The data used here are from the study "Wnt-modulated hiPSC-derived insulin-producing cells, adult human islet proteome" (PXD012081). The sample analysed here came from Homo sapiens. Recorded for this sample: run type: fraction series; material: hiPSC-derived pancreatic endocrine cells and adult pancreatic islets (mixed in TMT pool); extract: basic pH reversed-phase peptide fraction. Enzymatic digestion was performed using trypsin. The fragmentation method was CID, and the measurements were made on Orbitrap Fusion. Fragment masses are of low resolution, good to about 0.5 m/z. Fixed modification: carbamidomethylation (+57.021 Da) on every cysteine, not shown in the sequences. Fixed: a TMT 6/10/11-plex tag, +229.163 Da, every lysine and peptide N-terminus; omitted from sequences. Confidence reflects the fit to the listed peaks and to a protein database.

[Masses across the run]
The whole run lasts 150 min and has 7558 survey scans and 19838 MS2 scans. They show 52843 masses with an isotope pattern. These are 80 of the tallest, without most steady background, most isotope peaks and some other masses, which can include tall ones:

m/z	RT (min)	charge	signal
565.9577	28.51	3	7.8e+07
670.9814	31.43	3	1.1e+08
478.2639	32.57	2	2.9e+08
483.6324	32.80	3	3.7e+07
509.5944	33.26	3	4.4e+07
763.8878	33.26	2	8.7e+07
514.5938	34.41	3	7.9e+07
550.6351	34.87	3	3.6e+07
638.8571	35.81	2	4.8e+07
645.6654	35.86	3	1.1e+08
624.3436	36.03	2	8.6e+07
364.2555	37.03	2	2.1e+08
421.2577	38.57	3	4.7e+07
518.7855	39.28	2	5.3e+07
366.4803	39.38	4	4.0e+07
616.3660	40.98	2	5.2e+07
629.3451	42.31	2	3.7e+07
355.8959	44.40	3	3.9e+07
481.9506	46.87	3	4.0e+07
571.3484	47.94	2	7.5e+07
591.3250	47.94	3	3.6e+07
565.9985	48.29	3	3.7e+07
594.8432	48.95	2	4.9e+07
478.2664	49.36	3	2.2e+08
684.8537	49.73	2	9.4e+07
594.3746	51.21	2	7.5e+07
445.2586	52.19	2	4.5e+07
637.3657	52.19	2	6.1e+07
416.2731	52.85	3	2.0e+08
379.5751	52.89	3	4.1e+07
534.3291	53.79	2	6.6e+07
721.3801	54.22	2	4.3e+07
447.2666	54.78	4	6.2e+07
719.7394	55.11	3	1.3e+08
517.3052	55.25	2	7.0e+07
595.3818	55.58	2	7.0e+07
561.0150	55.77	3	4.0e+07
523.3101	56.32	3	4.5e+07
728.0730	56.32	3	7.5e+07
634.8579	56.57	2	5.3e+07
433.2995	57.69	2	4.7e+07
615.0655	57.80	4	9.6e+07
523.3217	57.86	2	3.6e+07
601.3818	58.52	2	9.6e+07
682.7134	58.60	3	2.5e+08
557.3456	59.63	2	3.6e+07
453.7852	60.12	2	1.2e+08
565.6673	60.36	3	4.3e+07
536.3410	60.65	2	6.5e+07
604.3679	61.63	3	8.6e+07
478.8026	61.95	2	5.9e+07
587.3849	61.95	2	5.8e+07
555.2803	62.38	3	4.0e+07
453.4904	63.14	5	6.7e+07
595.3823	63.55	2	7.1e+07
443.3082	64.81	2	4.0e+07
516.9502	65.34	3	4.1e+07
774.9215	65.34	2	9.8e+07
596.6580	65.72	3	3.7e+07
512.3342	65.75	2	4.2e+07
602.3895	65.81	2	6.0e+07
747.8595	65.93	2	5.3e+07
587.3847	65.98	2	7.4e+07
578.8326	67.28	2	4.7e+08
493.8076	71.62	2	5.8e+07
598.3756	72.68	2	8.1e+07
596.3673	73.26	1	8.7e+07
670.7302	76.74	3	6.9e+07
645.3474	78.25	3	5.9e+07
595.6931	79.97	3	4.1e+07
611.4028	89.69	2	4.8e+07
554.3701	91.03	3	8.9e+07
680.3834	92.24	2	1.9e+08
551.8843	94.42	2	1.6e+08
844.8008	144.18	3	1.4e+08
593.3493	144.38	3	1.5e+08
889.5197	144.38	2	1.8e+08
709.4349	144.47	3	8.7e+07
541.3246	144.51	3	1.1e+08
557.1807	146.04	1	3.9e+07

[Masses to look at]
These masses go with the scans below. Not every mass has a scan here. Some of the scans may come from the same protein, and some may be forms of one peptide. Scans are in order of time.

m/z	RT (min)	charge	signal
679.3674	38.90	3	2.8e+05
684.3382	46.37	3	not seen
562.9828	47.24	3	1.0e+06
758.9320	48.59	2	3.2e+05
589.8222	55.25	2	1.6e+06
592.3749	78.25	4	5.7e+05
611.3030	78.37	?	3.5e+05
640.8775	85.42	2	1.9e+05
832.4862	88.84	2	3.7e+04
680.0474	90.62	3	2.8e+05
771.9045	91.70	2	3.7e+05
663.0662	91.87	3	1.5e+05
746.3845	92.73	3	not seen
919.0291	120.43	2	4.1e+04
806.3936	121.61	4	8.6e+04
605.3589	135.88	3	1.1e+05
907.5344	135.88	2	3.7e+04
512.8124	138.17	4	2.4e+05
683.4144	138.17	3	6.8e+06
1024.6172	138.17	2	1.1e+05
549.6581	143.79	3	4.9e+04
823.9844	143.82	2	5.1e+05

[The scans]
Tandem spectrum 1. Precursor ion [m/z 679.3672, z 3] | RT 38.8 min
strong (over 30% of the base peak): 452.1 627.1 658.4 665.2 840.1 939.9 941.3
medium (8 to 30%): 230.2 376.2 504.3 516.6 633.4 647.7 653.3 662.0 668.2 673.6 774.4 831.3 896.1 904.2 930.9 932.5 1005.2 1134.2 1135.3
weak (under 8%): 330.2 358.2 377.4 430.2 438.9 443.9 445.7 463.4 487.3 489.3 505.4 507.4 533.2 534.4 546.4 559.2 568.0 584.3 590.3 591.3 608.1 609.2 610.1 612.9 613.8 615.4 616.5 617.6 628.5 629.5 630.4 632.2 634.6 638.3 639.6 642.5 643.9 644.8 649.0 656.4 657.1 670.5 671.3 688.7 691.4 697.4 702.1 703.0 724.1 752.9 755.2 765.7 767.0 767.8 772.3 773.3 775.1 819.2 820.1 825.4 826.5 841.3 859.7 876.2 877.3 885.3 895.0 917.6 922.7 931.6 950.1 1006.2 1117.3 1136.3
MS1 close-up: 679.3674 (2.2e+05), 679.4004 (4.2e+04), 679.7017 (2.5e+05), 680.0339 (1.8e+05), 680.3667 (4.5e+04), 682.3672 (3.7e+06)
Assignment: QMTTQGEELREQK [0.99]
Ion assignments:
  452.1 y5^2+
  840.1 y12^2+
  516.6 y6^2+ or y11^3+
  633.4 y3
  376.2 y1
  774.4 y11^2+
  504.3 y2
  831.3 b12^2+ or y12-18^2+
  590.3 b3
  489.3 b2
  691.4 b4
  377.4 y1 isotope
  591.3 b3 isotope

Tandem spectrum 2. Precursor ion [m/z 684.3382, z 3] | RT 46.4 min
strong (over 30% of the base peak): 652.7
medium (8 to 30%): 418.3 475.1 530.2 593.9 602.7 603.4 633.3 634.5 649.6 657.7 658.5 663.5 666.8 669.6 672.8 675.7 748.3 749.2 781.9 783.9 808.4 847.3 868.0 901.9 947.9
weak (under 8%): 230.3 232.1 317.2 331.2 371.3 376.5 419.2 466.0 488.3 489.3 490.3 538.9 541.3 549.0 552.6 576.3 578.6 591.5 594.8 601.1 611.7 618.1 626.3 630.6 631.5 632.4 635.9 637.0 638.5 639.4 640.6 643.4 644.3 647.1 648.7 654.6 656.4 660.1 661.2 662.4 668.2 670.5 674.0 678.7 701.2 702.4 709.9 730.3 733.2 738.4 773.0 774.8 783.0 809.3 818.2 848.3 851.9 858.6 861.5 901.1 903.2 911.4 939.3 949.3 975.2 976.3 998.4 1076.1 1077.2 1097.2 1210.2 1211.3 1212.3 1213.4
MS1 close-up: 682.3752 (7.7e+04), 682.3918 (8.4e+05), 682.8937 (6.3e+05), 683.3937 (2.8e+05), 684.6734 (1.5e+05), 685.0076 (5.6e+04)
Assignment: VSAMDNTQQVDGSASVGR [0.90]
Ion assignments:
  652.7 b10^2+
  748.3 y8
  847.3 b6 or y9
  808.4 b14-18^2+
  602.7 y12^2+ or b9^2+
  633.3 y7
  749.2 y8 isotope
  781.9 b13^2+
  418.3 y4
  593.9 b9-18^2+ or y12-18^2+
  489.3 y5
  232.1 y2
  576.3 y6
  730.3 y8-18
  488.3 y10^2+
  419.2 y4 isotope

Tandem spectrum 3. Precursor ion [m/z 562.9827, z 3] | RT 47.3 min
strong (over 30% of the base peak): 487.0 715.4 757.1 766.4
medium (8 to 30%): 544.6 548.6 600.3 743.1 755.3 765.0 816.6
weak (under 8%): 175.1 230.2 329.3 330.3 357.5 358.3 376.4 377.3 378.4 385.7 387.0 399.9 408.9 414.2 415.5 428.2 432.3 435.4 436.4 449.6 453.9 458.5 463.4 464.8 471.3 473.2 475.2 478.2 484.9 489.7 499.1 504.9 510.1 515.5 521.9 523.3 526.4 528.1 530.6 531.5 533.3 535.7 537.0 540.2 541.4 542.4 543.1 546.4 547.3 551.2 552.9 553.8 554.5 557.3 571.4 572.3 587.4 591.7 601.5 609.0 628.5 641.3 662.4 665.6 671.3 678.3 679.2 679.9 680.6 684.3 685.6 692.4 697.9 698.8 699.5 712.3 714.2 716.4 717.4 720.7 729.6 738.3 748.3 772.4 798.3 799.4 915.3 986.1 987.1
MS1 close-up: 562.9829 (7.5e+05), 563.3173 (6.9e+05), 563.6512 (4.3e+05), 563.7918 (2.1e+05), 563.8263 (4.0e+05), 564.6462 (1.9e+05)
Assignment: QLEDTVALRQER [0.99]
Ion assignments:
  487.0 y8^2+
  757.1 b11^2+
  715.4 b4
  544.6 y9^2+
  816.6 b5
  600.3 b3
  665.6 y11^2+
  716.4 b4 isotope
  358.3 b1
  471.3 b2
  692.4 b10^2+
  175.1 y1
  628.5 b9^2+
  432.3 y3
  436.4 y7^2+
  772.4 y6
  609.0 y10^2+
  387.0 y6^2+
  601.5 b3 isotope

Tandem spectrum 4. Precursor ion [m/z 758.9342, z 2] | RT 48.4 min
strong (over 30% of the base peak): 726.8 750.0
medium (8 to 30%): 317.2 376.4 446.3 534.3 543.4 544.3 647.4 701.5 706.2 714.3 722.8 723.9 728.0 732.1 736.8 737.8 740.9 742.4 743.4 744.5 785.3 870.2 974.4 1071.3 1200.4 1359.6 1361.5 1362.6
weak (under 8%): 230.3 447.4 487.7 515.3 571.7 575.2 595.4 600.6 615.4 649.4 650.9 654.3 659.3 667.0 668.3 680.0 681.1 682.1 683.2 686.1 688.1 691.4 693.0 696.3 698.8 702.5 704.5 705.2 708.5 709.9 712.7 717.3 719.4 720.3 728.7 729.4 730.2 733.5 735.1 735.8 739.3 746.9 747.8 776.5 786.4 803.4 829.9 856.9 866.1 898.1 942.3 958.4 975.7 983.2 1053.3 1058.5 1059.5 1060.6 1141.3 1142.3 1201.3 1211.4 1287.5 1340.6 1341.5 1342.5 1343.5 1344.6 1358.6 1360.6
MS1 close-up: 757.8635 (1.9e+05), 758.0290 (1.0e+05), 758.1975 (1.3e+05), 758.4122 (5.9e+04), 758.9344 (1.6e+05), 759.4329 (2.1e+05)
Assignment: SPEPTEISAK [0.99]
Ion assignments:
  750.0 p-18^2+
  974.4 y7
  543.4 b3
  534.3 y3
  317.2 b1
  647.4 y4
  376.4 y1
  870.2 b6
  776.5 y5
  515.3 a3

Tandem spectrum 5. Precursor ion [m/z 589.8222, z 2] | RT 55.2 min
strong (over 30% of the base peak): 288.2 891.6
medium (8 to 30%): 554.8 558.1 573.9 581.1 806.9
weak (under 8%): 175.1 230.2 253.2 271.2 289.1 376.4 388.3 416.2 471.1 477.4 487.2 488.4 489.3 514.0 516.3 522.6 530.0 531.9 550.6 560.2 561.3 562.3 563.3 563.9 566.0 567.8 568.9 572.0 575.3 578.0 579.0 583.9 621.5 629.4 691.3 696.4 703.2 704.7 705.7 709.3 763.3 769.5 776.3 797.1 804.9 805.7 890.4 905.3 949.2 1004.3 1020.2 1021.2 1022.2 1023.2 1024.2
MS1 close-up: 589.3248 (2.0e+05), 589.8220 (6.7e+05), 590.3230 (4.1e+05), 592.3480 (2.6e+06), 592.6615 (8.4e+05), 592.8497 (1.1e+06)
Assignment: GEAAAFDLR [0.99]
Ion assignments:
  891.6 b7
  288.2 y2
  558.1 b4
  581.1 p-18^2+
  629.4 b5
  271.2 y2-17
  416.2 b2
  776.3 b6
  763.3 y7
  175.1 y1

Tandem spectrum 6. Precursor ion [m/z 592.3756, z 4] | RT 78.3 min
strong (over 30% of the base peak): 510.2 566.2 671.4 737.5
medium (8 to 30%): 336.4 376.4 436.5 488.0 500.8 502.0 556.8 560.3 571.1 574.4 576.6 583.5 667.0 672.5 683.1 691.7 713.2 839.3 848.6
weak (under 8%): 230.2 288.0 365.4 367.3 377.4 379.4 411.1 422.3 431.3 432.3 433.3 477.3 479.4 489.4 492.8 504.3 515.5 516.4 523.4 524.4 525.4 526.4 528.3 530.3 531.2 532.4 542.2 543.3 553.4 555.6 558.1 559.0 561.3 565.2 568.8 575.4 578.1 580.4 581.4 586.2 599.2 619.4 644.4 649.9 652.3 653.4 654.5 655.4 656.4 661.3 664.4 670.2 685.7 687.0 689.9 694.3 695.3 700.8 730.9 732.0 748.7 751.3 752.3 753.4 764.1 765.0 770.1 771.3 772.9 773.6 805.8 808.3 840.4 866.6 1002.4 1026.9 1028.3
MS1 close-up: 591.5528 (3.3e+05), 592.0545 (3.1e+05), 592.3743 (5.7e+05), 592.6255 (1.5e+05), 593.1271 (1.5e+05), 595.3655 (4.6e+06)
Assignment: AKVNMPAKPAPPTK [0.99]
Ion assignments:
  566.2 b10^3+
  671.4 y4
  510.2 b8^3+
  683.1 y9^2+
  502.0 b5^2+
  436.5 b4^2+
  376.4 y1
  574.4 y3
  848.6 b10^2+
  672.5 y4 isotope
  336.4 y4^2+
  575.4 y3 isotope
  477.3 y2
  377.4 y1 isotope

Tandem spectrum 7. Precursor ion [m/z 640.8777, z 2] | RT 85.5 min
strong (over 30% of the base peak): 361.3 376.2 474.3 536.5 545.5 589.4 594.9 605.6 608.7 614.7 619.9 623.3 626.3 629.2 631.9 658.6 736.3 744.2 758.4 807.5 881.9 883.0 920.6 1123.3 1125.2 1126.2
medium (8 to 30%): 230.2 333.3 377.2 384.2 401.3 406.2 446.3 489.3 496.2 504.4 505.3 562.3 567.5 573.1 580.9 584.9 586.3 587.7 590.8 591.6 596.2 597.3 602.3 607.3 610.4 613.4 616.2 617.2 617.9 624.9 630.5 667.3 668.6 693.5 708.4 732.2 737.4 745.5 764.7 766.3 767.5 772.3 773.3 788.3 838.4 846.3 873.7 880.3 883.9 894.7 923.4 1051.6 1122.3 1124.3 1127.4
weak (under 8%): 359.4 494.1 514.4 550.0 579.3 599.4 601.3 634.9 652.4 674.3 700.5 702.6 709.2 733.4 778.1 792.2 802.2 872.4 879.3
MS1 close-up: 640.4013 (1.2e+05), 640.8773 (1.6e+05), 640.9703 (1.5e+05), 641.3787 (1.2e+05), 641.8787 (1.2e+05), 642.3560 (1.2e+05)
Assignment: MLALSCK [0.99]
Ion assignments:
  545.5 b3
  623.3 y3
  631.9 p-18^2+
  807.5 y5
  920.6 y6
  736.3 y4
  536.5 y2
  658.6 b4
  474.3 b2
  376.2 y1
  361.3 b1
  745.5 b5
  333.3 a1
  377.2 y1 isotope
  446.3 a2
  737.4 y4 isotope
  359.4 y1-17

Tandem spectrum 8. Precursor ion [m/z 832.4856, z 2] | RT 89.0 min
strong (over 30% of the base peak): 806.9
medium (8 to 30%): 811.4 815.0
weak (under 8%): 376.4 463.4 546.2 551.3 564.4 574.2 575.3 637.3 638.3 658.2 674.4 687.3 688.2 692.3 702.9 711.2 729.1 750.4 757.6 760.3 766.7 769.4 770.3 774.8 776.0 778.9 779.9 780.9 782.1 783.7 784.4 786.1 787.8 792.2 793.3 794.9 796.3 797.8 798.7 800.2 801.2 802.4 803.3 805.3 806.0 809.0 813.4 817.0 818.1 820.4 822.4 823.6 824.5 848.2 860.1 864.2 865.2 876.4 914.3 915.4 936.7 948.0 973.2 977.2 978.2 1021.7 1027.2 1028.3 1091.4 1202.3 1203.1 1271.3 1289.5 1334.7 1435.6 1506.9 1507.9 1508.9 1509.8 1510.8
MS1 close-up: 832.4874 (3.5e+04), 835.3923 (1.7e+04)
Assignment: TNELINISSSK [0.90]
Ion assignments:
  637.3 y4
  574.2 b3
  687.3 b4
  376.4 y1
  463.4 y2
  638.3 y4 isotope

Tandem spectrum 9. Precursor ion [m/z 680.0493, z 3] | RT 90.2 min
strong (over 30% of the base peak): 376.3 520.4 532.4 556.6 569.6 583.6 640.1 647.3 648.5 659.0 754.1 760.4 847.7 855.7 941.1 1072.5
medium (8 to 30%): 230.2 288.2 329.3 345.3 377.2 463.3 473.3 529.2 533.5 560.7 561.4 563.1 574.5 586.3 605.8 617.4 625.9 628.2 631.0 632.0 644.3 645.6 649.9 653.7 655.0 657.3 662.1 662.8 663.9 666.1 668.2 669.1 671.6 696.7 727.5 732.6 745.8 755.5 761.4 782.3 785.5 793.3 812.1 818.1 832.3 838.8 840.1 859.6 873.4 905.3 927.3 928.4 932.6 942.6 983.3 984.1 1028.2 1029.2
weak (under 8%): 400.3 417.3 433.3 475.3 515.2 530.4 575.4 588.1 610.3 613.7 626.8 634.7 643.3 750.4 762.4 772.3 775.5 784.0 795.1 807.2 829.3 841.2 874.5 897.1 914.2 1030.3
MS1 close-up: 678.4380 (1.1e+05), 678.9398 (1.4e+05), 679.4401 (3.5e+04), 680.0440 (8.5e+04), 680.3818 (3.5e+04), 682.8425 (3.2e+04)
Assignment: N(+0.98)ALQQENHIIDGVK [0.98]
Ion assignments:
  583.6 b8^2+
  640.1 b9^2+
  760.4 y5
  754.1 b11^2+
  532.4 y3
  847.7 y13^2+
  376.3 y1
  647.3 y4
  761.4 y5 isotope
  696.7 b10^2+
  785.5 b5
  345.3 b1
  782.3 b12^2+
  873.4 y6
  529.2 b3
  533.5 y3 isotope
  657.3 b4
  755.5 y11^2+
  812.1 y12^2+
  563.1 y8^2+
  874.5 y6 isotope
  475.3 y2

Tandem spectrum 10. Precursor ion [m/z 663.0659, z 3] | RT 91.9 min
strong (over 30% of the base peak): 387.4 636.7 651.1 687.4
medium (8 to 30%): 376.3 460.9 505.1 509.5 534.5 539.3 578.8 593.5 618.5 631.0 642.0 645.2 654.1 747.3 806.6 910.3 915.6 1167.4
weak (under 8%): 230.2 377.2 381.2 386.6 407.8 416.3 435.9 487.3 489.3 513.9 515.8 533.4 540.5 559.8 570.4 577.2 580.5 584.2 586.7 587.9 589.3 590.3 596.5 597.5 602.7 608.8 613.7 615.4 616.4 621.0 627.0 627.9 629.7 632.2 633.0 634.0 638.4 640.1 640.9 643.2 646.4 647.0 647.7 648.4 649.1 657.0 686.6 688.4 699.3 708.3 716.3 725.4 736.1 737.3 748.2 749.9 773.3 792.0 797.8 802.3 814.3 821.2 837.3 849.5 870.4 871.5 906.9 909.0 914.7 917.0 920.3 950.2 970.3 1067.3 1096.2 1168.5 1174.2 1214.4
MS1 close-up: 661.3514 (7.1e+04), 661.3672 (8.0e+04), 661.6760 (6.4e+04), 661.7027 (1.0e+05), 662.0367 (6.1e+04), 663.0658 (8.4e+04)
Assignment: AKDFPPADPTIK [0.99]
Ion assignments:
  651.1 b8^2+
  687.4 y4
  387.4 b3^2+
  376.3 y1
  806.6 b11^2+
  534.5 y8^2+
  509.5 b5^2+
  642.0 b8-18^2+
  460.9 b4^2+
  593.5 b7^2+
  688.4 y4 isotope
  489.3 y2
  377.2 y1 isotope

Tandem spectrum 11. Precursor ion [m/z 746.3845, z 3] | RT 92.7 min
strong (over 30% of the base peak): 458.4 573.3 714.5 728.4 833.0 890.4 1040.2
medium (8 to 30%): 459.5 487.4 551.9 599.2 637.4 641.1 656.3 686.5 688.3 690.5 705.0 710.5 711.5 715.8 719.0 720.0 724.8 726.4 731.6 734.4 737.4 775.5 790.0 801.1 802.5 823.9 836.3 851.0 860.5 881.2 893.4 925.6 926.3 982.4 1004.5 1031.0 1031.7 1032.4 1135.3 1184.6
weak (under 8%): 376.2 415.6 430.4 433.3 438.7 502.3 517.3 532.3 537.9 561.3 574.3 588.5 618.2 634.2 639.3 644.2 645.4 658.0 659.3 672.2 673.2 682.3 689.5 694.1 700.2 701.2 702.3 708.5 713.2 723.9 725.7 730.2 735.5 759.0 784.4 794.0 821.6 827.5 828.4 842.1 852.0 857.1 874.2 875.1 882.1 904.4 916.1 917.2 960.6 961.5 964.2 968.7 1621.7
Assignment: SLSAGGRDEGNYLDDALVR [0.99]
Ion assignments:
  890.4 b15^2+
  833.0 b14^2+
  458.4 y4
  573.3 y5
  982.4 b17^2+
  487.4 b8^2+
  551.9 b9^2+
  719.0 b12^2+
  641.1 y18^3+
  823.9 b14-18^2+
  637.4 b11^2+
  926.3 b16^2+
  775.5 b13^2+
  688.3 y6
  459.5 y4 isotope
  690.5 y12^2+
  904.4 y17^2+
  784.4 y7-17
  574.3 y5 isotope
  702.3 b6
  588.5 b4
  645.4 b5
  517.3 b3
  430.4 b2

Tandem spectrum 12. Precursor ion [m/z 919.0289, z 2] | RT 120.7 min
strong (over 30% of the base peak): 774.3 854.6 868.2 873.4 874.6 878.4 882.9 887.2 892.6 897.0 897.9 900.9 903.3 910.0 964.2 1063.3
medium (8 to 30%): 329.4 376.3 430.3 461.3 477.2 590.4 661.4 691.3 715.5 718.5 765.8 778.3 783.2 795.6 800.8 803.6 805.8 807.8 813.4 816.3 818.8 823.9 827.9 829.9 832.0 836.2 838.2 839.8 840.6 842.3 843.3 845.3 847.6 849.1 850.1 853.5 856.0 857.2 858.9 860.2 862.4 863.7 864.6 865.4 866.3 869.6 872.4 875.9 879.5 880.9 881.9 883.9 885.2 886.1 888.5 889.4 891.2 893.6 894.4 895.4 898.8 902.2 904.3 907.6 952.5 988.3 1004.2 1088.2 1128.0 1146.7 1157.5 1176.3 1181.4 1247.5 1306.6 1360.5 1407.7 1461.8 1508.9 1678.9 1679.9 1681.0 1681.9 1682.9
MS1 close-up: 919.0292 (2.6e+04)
Assignment: VTTCGTDVIALTK [0.99]
Ion assignments:
  964.2 b7
  873.4 y6
  910.0 p-18^2+
  774.3 y5
  1063.3 b8
  1146.7 y9
  1176.3 b9
  590.4 y3
  1247.5 b10
  477.2 y2
  376.3 y1
  661.4 y4
  1407.7 y11
  1306.6 y10
  1360.5 b11
  849.1 b6
  691.3 b4
  430.3 b2
  988.3 y7

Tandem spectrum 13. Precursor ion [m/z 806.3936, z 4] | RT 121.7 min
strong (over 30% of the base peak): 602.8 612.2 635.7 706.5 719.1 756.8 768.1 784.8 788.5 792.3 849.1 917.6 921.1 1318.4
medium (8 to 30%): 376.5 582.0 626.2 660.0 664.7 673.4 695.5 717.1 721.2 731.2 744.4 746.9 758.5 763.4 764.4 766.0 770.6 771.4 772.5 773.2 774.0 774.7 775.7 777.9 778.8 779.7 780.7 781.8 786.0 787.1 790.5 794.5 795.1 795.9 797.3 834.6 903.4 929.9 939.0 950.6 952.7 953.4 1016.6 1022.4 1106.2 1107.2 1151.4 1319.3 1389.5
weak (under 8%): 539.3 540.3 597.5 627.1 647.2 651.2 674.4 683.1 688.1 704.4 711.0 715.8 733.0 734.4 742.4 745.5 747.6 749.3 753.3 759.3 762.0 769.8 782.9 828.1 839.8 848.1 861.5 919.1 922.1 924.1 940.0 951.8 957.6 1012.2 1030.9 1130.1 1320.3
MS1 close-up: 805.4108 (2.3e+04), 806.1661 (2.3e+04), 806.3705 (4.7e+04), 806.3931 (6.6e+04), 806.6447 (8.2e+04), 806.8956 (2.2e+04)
Assignment: KSPLYDNCFLHAPDGQPLCTCDR [0.99]
Ion assignments:
  849.1 b10^2+
  612.2 b11^3+
  635.7 b12^3+
  768.1 b16^3+
  792.3 b9^2+
  1318.4 y11 or y22^2+
  917.6 b11^2+
  719.1 b8^2+
  921.1 y7
  706.5 b14^3+
  660.0 y11^2+
  582.0 b6^2+
  695.5 y12^2+
  771.4 b3
  953.4 b12^2+
  903.4 y7-18
  1389.5 y12
  1151.4 b16^2+
  772.5 b3 isotope
  922.1 y7 isotope

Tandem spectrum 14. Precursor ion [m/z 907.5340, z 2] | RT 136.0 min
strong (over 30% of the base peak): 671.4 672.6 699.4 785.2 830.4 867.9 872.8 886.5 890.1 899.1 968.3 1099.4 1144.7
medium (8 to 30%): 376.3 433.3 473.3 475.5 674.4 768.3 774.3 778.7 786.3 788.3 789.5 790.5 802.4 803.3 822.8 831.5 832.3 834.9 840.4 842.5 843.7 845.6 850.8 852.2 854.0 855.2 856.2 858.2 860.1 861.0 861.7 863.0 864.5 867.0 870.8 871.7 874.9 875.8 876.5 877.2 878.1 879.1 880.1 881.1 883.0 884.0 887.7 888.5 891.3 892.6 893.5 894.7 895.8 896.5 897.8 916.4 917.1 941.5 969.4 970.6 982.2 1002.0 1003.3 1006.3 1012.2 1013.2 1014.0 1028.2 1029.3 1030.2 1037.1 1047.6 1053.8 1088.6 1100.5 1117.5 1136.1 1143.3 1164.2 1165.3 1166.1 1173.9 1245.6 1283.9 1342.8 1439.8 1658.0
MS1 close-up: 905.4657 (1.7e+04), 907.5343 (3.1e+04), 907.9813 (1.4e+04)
Assignment: ENAQLLNMPVVK [0.90]
Ion assignments:
  672.6 b4
  671.4 y4
  785.2 b5
  376.3 y1
  786.3 b5 isotope
  475.5 y2
  802.4 y5
  473.3 b2
  768.3 b5-17
  916.4 y6

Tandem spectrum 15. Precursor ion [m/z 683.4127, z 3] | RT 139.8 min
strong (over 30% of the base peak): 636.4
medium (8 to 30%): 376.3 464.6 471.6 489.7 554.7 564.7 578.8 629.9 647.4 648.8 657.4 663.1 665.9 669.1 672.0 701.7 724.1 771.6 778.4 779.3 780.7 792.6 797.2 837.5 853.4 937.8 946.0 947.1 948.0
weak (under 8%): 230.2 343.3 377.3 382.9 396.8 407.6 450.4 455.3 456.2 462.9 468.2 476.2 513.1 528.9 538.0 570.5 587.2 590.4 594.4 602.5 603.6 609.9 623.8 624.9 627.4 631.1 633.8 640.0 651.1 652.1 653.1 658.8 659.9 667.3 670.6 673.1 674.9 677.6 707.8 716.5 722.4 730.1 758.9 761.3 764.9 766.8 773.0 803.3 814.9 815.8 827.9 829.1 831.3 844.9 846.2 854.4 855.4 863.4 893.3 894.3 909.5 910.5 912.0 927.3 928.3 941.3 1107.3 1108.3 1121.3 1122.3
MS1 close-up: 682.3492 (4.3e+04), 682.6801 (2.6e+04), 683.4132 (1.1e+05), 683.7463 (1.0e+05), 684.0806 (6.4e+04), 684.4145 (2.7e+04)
Assignment: IIKNPMDMGTIK [0.99]
Ion assignments:
  636.4 b7^2+
  780.7 b10^2+
  778.4 y5
  464.6 b4^2+
  376.3 y1
  837.5 b11^2+
  578.8 b6^2+
  853.4 y11^2+
  647.4 y4
  779.3 y5 isotope
  701.7 b8^2+
  797.2 y10^2+
  771.6 b10-18^2+
  343.3 b1
  377.3 y1 isotope
  590.4 y3

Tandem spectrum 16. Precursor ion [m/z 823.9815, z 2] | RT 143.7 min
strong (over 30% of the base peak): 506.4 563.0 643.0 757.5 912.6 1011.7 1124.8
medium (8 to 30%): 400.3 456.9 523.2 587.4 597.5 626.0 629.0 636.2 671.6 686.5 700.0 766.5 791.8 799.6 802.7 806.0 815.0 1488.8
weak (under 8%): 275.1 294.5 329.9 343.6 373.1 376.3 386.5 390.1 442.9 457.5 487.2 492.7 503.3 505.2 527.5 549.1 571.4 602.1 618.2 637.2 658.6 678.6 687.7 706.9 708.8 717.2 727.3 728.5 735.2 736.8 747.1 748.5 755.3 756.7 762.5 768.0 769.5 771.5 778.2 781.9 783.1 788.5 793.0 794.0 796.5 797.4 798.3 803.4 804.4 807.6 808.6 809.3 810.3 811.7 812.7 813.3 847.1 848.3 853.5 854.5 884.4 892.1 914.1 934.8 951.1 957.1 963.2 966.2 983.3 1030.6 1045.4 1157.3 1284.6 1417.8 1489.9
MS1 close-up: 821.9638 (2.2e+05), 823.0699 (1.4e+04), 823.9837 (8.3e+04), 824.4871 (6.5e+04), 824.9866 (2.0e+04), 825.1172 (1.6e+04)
Assignment: KVLLVLCGGDD [0.99]
Ion assignments:
  757.5 b10^2+
  1011.7 b5
  506.4 b5^2+
  563.0 b6^2+
  1124.8 b6
  643.0 b7^2+
  912.6 b4
  799.6 b3
  700.0 b9^2+
  815.0 p-18^2+
  671.6 b8^2+
  636.2 y6
  523.2 y5
  686.5 b2
  587.4 b1
  735.2 y7
  505.2 y5-18
  771.5 a3
  848.3 y8
  618.2 y6-18
  658.6 a2
  637.2 y6 isotope
  717.2 y7-18

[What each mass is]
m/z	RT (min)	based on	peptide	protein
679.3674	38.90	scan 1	QMTTQGEELREQK	GOLGA4
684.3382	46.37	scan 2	VSAMDNTQQVDGSASVGR	EPB41L1
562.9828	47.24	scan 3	QLEDTVALRQER	CDC42BPB
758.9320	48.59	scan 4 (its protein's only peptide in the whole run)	SPEPTEISAK	FILIP1L (rests on one peptide)
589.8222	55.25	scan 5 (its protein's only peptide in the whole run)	GEAAAFDLR	DHRS13 (rests on one peptide)
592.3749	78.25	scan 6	AKVNMPAKPAPPTK	CKAP5
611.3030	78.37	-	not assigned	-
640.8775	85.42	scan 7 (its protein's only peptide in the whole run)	MLALSCK	WDHD1 (rests on one peptide)
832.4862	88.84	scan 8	TNELINISSSK	GOLGA4
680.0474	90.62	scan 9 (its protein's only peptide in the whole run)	N(+0.98)ALQQENHIIDGVK	SLIRP (rests on one peptide)
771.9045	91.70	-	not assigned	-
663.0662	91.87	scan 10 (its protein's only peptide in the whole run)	AKDFPPADPTIK	GSTT1 (rests on one peptide)
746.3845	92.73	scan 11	SLSAGGRDEGNYLDDALVR	ANXA4
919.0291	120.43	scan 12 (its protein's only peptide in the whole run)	VTTCGTDVIALTK	BORCS7 (rests on one peptide)
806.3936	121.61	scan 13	KSPLYDNCFLHAPDGQPLCTCDR	EXD2
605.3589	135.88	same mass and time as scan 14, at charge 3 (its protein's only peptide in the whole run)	ENAQLLNMPVVK	HAUS3 (rests on one peptide)
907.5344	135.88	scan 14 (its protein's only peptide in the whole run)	ENAQLLNMPVVK	HAUS3 (rests on one peptide)
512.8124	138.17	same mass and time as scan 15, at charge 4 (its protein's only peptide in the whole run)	IIKNPMDMGTIK	BRD3 (rests on one peptide)
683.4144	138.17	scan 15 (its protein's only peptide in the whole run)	IIKNPMDMGTIK	BRD3 (rests on one peptide)
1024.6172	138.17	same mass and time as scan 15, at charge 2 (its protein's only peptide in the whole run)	IIKNPMDMGTIK	BRD3 (rests on one peptide)
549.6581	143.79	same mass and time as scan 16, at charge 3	KVLLVLCGGDD	ANXA4
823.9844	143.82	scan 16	KVLLVLCGGDD	ANXA4

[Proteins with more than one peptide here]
- Scans 1 and 8: 2 peptides of Golgin subfamily A member 4 (GOLGA4, Q13439). These scans cover residues 393-405 and 1232-1242 of its 2230 residues.
- Scans 11 and 16: 2 peptides of Annexin A4 (ANXA4, P09525). These scans cover residues 154-172 and 309-319 of its 319 residues.